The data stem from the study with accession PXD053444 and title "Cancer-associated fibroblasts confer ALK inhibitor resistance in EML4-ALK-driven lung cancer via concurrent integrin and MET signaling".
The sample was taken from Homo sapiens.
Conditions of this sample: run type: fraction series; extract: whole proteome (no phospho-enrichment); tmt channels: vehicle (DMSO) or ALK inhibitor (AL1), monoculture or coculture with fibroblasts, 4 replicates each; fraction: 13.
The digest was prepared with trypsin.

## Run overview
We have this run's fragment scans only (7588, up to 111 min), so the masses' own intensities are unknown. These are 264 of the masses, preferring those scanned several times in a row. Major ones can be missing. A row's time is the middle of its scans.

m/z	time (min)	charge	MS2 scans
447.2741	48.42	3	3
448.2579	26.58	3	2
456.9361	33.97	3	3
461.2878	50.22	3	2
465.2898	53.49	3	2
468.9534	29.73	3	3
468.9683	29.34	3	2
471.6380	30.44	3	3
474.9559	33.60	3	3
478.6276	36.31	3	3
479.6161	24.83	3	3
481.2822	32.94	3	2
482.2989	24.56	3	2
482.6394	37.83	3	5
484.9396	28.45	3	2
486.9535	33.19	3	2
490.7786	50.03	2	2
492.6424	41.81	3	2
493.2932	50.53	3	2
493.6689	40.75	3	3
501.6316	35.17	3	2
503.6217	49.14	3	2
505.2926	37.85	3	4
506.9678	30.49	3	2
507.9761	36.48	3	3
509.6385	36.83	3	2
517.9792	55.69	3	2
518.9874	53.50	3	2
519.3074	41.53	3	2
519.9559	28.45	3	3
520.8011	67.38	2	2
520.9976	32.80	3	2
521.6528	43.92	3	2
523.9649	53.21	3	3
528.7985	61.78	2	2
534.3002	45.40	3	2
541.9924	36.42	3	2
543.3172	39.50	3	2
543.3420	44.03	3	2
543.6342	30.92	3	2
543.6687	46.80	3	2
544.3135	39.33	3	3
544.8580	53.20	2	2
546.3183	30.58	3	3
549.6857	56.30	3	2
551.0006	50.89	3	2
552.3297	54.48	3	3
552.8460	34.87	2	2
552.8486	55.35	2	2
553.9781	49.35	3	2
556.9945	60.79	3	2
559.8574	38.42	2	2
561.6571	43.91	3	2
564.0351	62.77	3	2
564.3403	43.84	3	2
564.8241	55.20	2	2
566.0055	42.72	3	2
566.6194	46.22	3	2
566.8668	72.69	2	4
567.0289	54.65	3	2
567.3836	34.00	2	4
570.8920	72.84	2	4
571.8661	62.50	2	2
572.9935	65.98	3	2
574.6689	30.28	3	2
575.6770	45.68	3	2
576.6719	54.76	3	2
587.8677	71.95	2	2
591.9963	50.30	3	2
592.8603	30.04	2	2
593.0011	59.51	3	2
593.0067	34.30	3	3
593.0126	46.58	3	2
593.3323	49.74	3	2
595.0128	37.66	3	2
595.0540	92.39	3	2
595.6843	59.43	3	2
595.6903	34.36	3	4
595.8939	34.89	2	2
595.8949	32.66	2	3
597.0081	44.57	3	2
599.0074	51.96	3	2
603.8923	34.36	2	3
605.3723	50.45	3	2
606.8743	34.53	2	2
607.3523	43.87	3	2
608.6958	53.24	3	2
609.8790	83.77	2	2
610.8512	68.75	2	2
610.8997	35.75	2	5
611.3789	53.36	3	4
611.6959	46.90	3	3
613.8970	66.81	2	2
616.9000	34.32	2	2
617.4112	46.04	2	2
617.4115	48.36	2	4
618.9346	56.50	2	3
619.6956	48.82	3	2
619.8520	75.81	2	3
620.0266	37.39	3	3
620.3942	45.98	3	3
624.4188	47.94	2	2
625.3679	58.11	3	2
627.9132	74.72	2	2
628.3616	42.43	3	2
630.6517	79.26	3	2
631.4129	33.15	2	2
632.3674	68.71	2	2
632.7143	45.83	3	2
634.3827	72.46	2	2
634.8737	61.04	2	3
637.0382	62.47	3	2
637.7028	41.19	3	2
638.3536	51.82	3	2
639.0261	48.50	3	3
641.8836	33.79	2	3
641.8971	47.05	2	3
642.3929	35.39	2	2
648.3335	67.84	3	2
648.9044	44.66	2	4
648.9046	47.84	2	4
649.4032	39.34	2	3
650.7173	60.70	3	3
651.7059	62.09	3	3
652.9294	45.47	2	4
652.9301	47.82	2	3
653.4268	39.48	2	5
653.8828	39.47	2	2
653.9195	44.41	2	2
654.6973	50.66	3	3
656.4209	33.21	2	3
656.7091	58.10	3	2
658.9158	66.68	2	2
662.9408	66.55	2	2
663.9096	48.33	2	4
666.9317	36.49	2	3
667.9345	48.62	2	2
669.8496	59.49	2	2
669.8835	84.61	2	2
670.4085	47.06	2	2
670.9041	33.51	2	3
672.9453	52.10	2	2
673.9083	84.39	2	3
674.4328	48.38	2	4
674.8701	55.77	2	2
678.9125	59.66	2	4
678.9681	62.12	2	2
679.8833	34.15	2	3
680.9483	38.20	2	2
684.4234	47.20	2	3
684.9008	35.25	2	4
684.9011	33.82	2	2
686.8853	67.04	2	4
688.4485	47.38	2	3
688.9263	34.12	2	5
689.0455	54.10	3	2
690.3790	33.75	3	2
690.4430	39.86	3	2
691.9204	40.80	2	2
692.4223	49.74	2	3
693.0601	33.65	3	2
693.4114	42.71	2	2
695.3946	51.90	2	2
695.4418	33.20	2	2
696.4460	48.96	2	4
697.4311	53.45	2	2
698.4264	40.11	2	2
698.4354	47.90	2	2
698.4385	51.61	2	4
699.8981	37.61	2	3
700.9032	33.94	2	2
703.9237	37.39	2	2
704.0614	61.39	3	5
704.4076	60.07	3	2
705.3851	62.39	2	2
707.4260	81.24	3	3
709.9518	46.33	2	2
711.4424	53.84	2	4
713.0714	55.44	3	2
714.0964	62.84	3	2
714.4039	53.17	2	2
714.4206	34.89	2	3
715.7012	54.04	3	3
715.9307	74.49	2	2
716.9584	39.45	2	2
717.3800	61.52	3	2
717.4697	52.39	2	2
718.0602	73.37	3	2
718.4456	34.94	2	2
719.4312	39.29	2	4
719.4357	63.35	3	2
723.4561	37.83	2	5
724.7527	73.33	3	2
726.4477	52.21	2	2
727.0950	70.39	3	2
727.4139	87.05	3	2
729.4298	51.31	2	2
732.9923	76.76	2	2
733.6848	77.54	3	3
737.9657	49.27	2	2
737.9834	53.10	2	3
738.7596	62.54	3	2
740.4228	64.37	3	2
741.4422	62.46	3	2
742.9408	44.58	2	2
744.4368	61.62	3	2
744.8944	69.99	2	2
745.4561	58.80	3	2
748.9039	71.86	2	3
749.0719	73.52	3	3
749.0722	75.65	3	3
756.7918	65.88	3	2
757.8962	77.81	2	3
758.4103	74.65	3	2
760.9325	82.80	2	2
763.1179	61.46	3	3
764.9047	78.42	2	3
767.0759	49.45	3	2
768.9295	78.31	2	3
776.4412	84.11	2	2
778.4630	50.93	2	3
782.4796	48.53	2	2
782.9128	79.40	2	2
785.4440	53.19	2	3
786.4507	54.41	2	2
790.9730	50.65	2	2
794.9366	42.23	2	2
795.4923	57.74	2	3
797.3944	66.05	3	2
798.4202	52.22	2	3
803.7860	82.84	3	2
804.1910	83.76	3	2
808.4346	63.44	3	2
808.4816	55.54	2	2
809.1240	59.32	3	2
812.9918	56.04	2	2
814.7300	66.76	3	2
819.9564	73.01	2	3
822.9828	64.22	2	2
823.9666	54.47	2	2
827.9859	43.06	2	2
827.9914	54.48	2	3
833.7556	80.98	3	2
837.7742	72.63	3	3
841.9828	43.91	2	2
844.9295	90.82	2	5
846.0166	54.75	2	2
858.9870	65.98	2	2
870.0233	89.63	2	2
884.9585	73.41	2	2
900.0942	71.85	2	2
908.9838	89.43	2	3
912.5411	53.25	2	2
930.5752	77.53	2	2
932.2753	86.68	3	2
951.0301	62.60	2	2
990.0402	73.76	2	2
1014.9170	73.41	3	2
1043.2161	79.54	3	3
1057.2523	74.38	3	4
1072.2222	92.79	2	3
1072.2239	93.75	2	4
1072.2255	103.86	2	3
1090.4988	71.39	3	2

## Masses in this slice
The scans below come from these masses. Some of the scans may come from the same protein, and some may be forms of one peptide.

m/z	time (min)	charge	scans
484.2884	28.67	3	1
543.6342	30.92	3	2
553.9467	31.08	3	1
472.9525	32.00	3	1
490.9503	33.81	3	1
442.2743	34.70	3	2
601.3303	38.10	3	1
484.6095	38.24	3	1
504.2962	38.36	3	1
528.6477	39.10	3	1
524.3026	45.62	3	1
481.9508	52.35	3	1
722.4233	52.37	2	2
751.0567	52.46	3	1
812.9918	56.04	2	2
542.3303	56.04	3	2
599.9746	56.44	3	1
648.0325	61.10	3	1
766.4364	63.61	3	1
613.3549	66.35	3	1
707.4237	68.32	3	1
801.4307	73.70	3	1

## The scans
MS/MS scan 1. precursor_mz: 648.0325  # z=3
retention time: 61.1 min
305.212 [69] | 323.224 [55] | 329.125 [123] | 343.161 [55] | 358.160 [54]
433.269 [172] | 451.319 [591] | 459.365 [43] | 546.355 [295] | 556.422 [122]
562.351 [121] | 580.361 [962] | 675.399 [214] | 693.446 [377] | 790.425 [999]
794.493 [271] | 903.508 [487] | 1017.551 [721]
Candidate: [TMTpro]-QIEDLNMTLEK[TMTpro] (prob. 0.99)
Matched peaks: 305.212 [whole tag], 343.161 [internal DLN], 358.160 [internal IED], 433.269 [b1], 451.319 [y1], 546.355 [b2], 562.351 [y2-H2O], 580.361 [y2], 675.399 [b3], 693.446 [y3], 790.425 [b4], 794.493 [y4], 903.508 [b5], 1017.551 [b6]

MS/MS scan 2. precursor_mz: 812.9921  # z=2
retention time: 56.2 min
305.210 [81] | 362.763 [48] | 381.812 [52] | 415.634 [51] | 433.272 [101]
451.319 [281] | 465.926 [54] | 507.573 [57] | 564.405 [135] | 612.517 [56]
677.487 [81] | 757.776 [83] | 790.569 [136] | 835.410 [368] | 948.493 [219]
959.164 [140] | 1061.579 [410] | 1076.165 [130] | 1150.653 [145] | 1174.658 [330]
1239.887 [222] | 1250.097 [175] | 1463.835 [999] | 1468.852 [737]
Candidate: [TMTpro]-QSAEDILLK[TMTpro] (prob. 0.99)
Matched peaks: 433.272 [b1], 451.319 [y1], 564.405 [y2], 677.487 [y3], 790.569 [y4], 835.410 [b5], 948.493 [b6], 1061.579 [b7], 1174.658 [b8]

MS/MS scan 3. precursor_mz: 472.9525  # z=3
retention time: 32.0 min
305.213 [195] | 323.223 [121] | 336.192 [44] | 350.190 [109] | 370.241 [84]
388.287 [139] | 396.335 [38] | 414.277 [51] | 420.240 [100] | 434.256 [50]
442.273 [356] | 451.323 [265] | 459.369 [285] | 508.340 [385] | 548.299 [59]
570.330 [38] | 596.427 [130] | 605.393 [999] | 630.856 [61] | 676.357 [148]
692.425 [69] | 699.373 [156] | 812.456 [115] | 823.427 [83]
Candidate: [TMTpro]-HQELPGK[TMTpro] (prob. 0.99)
Matched peaks: 305.213 [whole tag], 350.190 [b3++], 414.277 [a1], 442.273 [b1], 451.323 [y1], 508.340 [y2], 570.330 [b2], 605.393 [y3], 699.373 [b3], 812.456 [b4]

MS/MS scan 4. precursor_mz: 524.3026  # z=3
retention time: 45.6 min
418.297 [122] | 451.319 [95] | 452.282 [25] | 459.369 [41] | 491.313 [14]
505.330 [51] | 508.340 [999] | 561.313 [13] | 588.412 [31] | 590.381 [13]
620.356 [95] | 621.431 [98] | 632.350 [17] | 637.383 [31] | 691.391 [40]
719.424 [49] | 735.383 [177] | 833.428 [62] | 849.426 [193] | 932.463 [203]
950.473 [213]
Candidate: [TMTpro]-LSDDNTIGK[TMTpro] (prob. 0.99)
Matched peaks: 418.297 [b1], 451.319 [y1], 491.313 [y2-NH3], 505.330 [b2], 508.340 [y2], 620.356 [b3], 735.383 [b4], 849.426 [b5], 932.463 [b6-H2O], 950.473 [b6]

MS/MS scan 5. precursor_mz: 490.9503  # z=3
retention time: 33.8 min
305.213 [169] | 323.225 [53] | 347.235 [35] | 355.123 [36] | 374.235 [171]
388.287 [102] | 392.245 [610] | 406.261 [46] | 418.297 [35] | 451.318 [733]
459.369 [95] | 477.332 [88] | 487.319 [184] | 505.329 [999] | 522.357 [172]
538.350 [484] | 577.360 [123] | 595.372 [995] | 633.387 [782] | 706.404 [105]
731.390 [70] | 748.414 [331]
Candidate: [TMTpro]-SLQDQGSK[TMTpro] (prob. 0.99)
Matched peaks: 305.213 [whole tag], 392.245 [b1], 451.318 [y1], 477.332 [a2], 487.319 [b2-H2O], 505.329 [b2], 538.350 [y2], 577.360 [y3-H2O], 595.372 [y3], 633.387 [b3], 706.404 [y4-NH3], 731.390 [b4-NH3], 748.414 [b4]

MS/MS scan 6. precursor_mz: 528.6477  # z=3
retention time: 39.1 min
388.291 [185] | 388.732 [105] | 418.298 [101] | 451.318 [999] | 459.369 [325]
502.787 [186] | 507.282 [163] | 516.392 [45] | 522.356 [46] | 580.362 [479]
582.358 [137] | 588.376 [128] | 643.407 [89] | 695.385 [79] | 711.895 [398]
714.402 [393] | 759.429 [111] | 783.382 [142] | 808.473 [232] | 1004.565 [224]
Candidate: [TMTpro]-LRSDLDEK[TMTpro] (prob. 0.99)
Matched peaks: 388.732 [b4++], 418.298 [b1], 451.318 [y1], 502.787 [b6++], 580.362 [y2], 695.385 [y3], 759.429 [b4-NH3], 808.473 [y4], 1004.565 [b6]

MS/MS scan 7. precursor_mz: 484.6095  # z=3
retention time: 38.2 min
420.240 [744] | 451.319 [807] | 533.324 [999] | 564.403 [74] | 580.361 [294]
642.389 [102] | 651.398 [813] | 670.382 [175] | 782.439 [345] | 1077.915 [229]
Candidate: [TMTpro]-DLHMAEK[TMTpro] (prob. 0.99)
Matched peaks: 420.240 [b1], 451.319 [y1], 533.324 [b2], 580.361 [y2], 642.389 [a3], 651.398 [y3], 670.382 [b3], 782.439 [y4]

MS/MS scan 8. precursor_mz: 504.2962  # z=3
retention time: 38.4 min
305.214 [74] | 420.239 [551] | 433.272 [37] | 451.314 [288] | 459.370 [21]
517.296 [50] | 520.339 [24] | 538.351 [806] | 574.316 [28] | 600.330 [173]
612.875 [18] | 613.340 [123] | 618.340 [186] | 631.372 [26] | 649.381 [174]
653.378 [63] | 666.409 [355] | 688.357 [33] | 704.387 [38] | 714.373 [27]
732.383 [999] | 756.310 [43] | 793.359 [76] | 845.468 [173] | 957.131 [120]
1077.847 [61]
Candidate: [TMTpro]-DPTNIQSK[TMTpro] (prob. 0.99)
Matched peaks: 305.214 [whole tag], 420.239 [b1], 451.314 [y1], 517.296 [b2], 520.339 [y2-H2O], 538.351 [y2], 600.330 [b3-H2O], 618.340 [b3], 649.381 [y3-NH3], 666.409 [y3], 704.387 [a4], 714.373 [b4-H2O], 732.383 [b4], 845.468 [b5]

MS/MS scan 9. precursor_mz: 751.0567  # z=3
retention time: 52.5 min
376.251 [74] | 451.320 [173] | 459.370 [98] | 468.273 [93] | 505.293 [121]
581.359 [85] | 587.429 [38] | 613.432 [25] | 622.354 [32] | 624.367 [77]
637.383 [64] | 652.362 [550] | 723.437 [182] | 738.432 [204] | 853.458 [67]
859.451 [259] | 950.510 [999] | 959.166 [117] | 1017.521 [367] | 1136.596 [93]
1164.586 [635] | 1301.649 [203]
Candidate: [TMTpro]-YIYDSAFHPDTGEK[TMTpro] (prob. 0.99)
Matched peaks: 451.320 [y1], 468.273 [b1], 581.359 [b2], 637.383 [y3], 738.432 [y4], 853.458 [y5], 859.451 [b4], 950.510 [y6], 1017.521 [b6], 1136.596 [a7], 1164.586 [b7], 1301.649 [b8]

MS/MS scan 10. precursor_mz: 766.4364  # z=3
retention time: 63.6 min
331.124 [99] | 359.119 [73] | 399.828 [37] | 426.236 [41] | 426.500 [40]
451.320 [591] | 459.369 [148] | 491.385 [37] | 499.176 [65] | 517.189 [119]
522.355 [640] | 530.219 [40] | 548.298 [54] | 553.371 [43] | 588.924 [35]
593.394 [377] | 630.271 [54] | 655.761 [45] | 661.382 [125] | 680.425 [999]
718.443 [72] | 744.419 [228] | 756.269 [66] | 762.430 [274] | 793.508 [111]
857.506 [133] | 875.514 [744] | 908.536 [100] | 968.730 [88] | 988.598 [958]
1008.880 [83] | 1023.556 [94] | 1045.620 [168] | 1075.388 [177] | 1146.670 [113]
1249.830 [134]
Candidate: [TMTpro]-GGELTLLGTQDDISAAK[TMTpro] (prob. 0.99)
Matched peaks: 359.119 [internal QDD], 451.320 [y1], 522.355 [y2], 548.298 [b3], 593.394 [y3], 661.382 [b4], 680.425 [y4], 744.419 [b5-H2O], 762.430 [b5], 793.508 [y5], 857.506 [b6-H2O], 875.514 [b6], 908.536 [y6], 988.598 [b7], 1023.556 [y7], 1045.620 [b8], 1146.670 [b9]

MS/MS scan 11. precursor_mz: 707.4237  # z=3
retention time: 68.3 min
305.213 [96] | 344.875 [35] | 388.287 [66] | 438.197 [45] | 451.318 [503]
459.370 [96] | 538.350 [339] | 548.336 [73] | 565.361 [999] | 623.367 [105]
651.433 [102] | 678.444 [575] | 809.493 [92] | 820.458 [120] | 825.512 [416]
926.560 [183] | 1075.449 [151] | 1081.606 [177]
Candidate: [TMTpro]-RYNVPFLTFINK[TMTpro] (prob. 0.99)
Matched peaks: 305.213 [whole tag], 451.318 [y1], 548.336 [y2-NH3], 565.361 [y2], 678.444 [y3], 820.458 [b4-NH3], 825.512 [y4], 926.560 [y5], 1081.606 [b6]

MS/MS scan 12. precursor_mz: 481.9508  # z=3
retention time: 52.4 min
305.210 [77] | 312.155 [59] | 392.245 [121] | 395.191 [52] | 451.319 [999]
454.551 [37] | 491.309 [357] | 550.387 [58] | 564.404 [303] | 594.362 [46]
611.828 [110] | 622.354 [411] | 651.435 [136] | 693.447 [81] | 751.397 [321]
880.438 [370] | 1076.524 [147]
Candidate: [TMTpro]-SVMEELK[TMTpro] (prob. 0.99)
Matched peaks: 392.245 [b1], 451.319 [y1], 491.309 [b2], 564.404 [y2], 594.362 [a3], 622.354 [b3], 693.447 [y3], 751.397 [b4], 880.438 [b5]

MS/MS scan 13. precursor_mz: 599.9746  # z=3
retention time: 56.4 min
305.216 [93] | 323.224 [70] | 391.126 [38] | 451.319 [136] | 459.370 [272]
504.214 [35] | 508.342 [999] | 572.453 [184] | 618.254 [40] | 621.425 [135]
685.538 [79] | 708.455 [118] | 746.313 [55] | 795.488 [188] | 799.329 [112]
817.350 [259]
Candidate: C[Carbamidomethyl]TELNQAWSSLGK[TMTpro] (prob. 0.99)
Matched peaks: 305.216 [whole tag], 391.126 [b3], 451.319 [y1], 504.214 [b4], 508.342 [y2], 618.254 [b5], 621.425 [y3], 708.455 [y4], 746.313 [b6], 795.488 [y5], 817.350 [b7]

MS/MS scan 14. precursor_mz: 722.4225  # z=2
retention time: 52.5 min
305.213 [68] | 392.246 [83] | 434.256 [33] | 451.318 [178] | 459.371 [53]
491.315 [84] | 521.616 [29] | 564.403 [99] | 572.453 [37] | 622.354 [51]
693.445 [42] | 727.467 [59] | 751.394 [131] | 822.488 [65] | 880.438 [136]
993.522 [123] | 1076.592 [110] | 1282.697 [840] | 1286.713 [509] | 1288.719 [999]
Same neutral mass as scan 12, at another charge and at about the same time. Recurring here: that scan's b1, b2, b3, b4, b5, y1, y2 and y3.
Candidate: [TMTpro]-SVMEELK[TMTpro] (prob. 0.99)
Matched peaks: 305.213 [whole tag], 392.246 [b1], 451.318 [y1], 491.315 [b2], 564.403 [y2], 622.354 [b3], 693.445 [y3], 751.394 [b4], 822.488 [y4], 880.438 [b5], 993.522 [b6]

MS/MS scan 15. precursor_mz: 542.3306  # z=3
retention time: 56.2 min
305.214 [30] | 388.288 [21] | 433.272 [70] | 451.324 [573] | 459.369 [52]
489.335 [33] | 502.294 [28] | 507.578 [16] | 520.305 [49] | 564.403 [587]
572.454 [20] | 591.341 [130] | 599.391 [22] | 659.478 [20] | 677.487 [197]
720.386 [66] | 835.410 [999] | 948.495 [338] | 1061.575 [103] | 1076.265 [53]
Same neutral mass as scan 2, at another charge and at about the same time. Recurring here: that scan's b1, b5, b6, b7, y1, y2 and y3.
Candidate: [TMTpro]-QSAEDILLK[TMTpro] (prob. 0.99)
Matched peaks: 305.214 [whole tag], 433.272 [b1], 451.324 [y1], 502.294 [b2-H2O], 520.305 [b2], 564.403 [y2], 591.341 [b3], 659.478 [y3-H2O], 677.487 [y3], 720.386 [b4], 835.410 [b5], 948.495 [b6], 1061.575 [b7]

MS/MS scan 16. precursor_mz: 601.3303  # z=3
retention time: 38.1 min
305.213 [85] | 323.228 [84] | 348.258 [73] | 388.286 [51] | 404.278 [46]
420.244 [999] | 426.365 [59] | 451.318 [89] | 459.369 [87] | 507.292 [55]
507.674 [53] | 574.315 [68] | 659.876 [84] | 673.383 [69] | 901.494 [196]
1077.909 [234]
Candidate: [TMTpro]-DPGVLDRM[Oxidation]M[Oxidation]K[TMTpro] (prob. 0.99)
Matched peaks: 305.213 [whole tag], 420.244 [b1], 451.318 [y1], 574.315 [b3], 673.383 [b4], 901.494 [b6]

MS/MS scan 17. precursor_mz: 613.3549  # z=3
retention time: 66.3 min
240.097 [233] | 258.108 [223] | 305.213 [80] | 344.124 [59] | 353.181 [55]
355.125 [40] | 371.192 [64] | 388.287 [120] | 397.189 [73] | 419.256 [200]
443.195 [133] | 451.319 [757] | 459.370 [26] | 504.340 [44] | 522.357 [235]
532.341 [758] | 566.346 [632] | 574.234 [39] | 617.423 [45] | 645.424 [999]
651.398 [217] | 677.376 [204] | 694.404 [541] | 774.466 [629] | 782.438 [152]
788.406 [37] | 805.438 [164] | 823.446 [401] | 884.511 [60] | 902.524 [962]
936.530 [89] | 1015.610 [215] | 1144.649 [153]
Candidate: [TMTpro]-NLIEQLEQDK[TMTpro] (prob. 0.99)
Matched peaks: 240.097 [internal EQ-H2O], 258.108 [internal EQ], 305.213 [whole tag], 353.181 [internal IEQ-H2O], 371.192 [internal IEQ], 419.256 [b1], 451.319 [y1], 504.340 [a2], 532.341 [b2], 566.346 [y2], 617.423 [a3], 645.424 [b3], 677.376 [y3-NH3], 694.404 [y3], 774.466 [b4], 805.438 [y4-H2O], 823.446 [y4], 884.511 [b5-H2O], 902.524 [b5], 936.530 [y5], 1015.610 [b6], 1144.649 [b7]

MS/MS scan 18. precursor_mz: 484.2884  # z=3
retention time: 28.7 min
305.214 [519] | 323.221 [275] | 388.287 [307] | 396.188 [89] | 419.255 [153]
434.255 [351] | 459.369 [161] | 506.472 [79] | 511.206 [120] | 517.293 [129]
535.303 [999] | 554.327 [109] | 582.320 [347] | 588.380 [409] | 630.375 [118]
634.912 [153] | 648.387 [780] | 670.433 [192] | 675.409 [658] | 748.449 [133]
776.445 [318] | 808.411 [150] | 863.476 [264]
Candidate: [TMTpro]-ETIQSHK[TMTpro] (prob. 0.98)
Matched peaks: 305.214 [whole tag], 434.255 [b1], 517.293 [b2-H2O], 535.303 [b2], 588.380 [y2], 630.375 [b3-H2O], 648.387 [b3], 675.409 [y3], 748.449 [a4], 776.445 [b4], 863.476 [b5]

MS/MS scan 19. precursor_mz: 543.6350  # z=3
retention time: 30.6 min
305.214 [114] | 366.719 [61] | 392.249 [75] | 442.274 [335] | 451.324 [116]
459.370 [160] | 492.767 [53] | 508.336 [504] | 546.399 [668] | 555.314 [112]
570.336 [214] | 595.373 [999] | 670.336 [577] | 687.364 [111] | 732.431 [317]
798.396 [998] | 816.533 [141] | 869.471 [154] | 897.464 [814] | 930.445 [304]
Candidate: [TMTpro]-SYDQVHSGK[TMTpro] (prob. 0.99)
Matched peaks: 305.214 [whole tag], 366.719 [y4++], 392.249 [b1], 451.324 [y1], 508.336 [y2], 555.314 [b2], 595.373 [y3], 670.336 [b3], 732.431 [y4], 798.396 [b4], 869.471 [a5], 897.464 [b5]

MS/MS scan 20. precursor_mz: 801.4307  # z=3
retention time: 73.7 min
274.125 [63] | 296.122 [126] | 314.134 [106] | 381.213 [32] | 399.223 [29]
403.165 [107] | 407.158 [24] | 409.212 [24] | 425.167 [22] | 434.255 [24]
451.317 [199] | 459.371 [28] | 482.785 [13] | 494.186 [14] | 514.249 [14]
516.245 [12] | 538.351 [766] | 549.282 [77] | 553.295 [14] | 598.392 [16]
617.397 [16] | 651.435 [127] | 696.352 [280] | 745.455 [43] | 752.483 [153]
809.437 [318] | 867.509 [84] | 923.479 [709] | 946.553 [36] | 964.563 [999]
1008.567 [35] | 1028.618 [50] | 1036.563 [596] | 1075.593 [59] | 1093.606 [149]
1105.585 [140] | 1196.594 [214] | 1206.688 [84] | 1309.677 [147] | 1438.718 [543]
Candidate: [TMTpro]-EDFLNIC[Carbamidomethyl]IEPDTISK[TMTpro] (prob. 0.99)
Matched peaks: 296.122 [internal PDT-H2O], 314.134 [internal PDT], 403.165 [internal C[Carbamidomethyl]IE], 434.255 [b1], 451.317 [y1], 482.785 [y6++], 514.249 [internal PDTIS], 516.245 [internal IC[Carbamidomethyl]IE], 538.351 [y2], 549.282 [b2], 651.435 [y3], 696.352 [b3], 752.483 [y4], 809.437 [b4], 867.509 [y5], 923.479 [b5], 946.553 [y6-H2O], 964.563 [y6], 1008.567 [a6], 1036.563 [b6], 1075.593 [y7-H2O], 1093.606 [y7], 1196.594 [b7], 1206.688 [y8], 1309.677 [b8], 1438.718 [b9]

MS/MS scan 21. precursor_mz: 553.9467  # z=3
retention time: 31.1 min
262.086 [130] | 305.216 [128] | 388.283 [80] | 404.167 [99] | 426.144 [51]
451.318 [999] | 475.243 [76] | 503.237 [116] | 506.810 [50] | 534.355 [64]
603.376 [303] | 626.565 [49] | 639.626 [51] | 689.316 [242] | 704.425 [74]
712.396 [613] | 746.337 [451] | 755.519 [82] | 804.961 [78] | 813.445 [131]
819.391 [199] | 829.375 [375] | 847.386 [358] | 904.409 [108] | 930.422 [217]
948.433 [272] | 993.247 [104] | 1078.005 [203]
Candidate: C[Carbamidomethyl]SRVWGTTC[Carbamidomethyl]TK[TMTpro] (prob. 0.99)
Matched peaks: 262.086 [internal TC[Carbamidomethyl]], 305.216 [whole tag], 404.167 [b3], 451.318 [y1], 475.243 [a4], 503.237 [b4], 534.355 [y2-H2O], 689.316 [b5], 712.396 [y3], 746.337 [b6], 813.445 [y4], 819.391 [a7], 829.375 [b7-H2O], 847.386 [b7], 930.422 [b8-H2O], 948.433 [b8]

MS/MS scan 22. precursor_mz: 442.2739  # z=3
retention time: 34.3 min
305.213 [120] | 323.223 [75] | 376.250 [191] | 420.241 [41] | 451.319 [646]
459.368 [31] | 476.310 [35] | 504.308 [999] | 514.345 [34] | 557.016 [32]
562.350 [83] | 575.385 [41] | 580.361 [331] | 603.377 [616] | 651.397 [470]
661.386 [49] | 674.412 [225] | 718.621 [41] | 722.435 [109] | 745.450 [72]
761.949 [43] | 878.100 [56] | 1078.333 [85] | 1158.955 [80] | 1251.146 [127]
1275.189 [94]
Candidate: [TMTpro]-AQVAAEK[TMTpro] (prob. 0.99)
Matched peaks: 305.213 [whole tag], 376.250 [b1], 451.319 [y1], 476.310 [a2], 504.308 [b2], 562.350 [y2-H2O], 575.385 [a3], 580.361 [y2], 603.377 [b3], 651.397 [y3], 674.412 [b4], 722.435 [y4], 745.450 [b5]

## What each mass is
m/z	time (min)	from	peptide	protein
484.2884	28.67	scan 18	[TMTpro]-ETIQSHK[TMTpro]	GOLGA4
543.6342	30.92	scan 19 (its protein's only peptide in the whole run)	[TMTpro]-SYDQVHSGK[TMTpro]	ACOX1 (rests on one peptide)
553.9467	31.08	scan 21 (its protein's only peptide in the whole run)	C[Carbamidomethyl]SRVWGTTC[Carbamidomethyl]TK[TMTpro]	PAPSS2 (rests on one peptide)
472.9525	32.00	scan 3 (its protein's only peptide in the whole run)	[TMTpro]-HQELPGK[TMTpro]	MTG2 (rests on one peptide)
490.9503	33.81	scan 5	[TMTpro]-SLQDQGSK[TMTpro]	HOOK3
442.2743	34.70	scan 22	[TMTpro]-AQVAAEK[TMTpro]	LAMB1
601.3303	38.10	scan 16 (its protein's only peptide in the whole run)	[TMTpro]-DPGVLDRM[Oxidation]M[Oxidation]K[TMTpro]	S100A11 (rests on one peptide)
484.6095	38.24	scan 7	[TMTpro]-DLHMAEK[TMTpro]	GOLGA4
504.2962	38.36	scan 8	[TMTpro]-DPTNIQSK[TMTpro]	SPTAN1
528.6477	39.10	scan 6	[TMTpro]-LRSDLDEK[TMTpro]	SPECC1L
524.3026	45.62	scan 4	[TMTpro]-LSDDNTIGK[TMTpro]	SPTAN1
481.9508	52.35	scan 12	[TMTpro]-SVMEELK[TMTpro]	MAGOH (or a close relative)
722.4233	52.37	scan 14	[TMTpro]-SVMEELK[TMTpro]	MAGOH (or a close relative)
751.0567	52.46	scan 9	[TMTpro]-YIYDSAFHPDTGEK[TMTpro]	SFXN1
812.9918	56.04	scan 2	[TMTpro]-QSAEDILLK[TMTpro]	LAMB1
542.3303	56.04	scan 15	[TMTpro]-QSAEDILLK[TMTpro]	LAMB1
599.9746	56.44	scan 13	C[Carbamidomethyl]TELNQAWSSLGK[TMTpro]	SPTAN1
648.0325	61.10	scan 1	[TMTpro]-QIEDLNMTLEK[TMTpro]	SPECC1L
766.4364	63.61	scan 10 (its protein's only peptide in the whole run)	[TMTpro]-GGELTLLGTQDDISAAK[TMTpro]	DTX3L (rests on one peptide)
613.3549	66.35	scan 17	[TMTpro]-NLIEQLEQDK[TMTpro]	GOLGA4
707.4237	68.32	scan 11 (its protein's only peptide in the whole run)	[TMTpro]-RYNVPFLTFINK[TMTpro]	GFM1 (rests on one peptide)
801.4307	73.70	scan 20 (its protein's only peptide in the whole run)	[TMTpro]-EDFLNIC[Carbamidomethyl]IEPDTISK[TMTpro]	AGK (rests on one peptide)

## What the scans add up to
- Scans 1 and 6: 2 peptides of Cytospin-A (SPECC1L, Q69YQ0). These scans cover residues 661-679 of its 1117 residues.
- Scans 2, 15 and 22: 2 peptides of Laminin subunit beta-1 (LAMB1, P07942). These scans cover residues 1477-1485 and 1605-1611 of its 1786 residues.
- Scans 4, 8 and 13: 3 peptides of Spectrin alpha chain, non-erythrocytic 1 (SPTAN1, Q13813). These scans cover residues 1314-1326, 1581-1588 and 1830-1838 of its 2472 residues.
- Scans 7, 17 and 18: 3 peptides of Golgin subfamily A member 4 (GOLGA4, Q13439). These scans cover residues 300-306, 335-341 and 353-362 of its 2230 residues.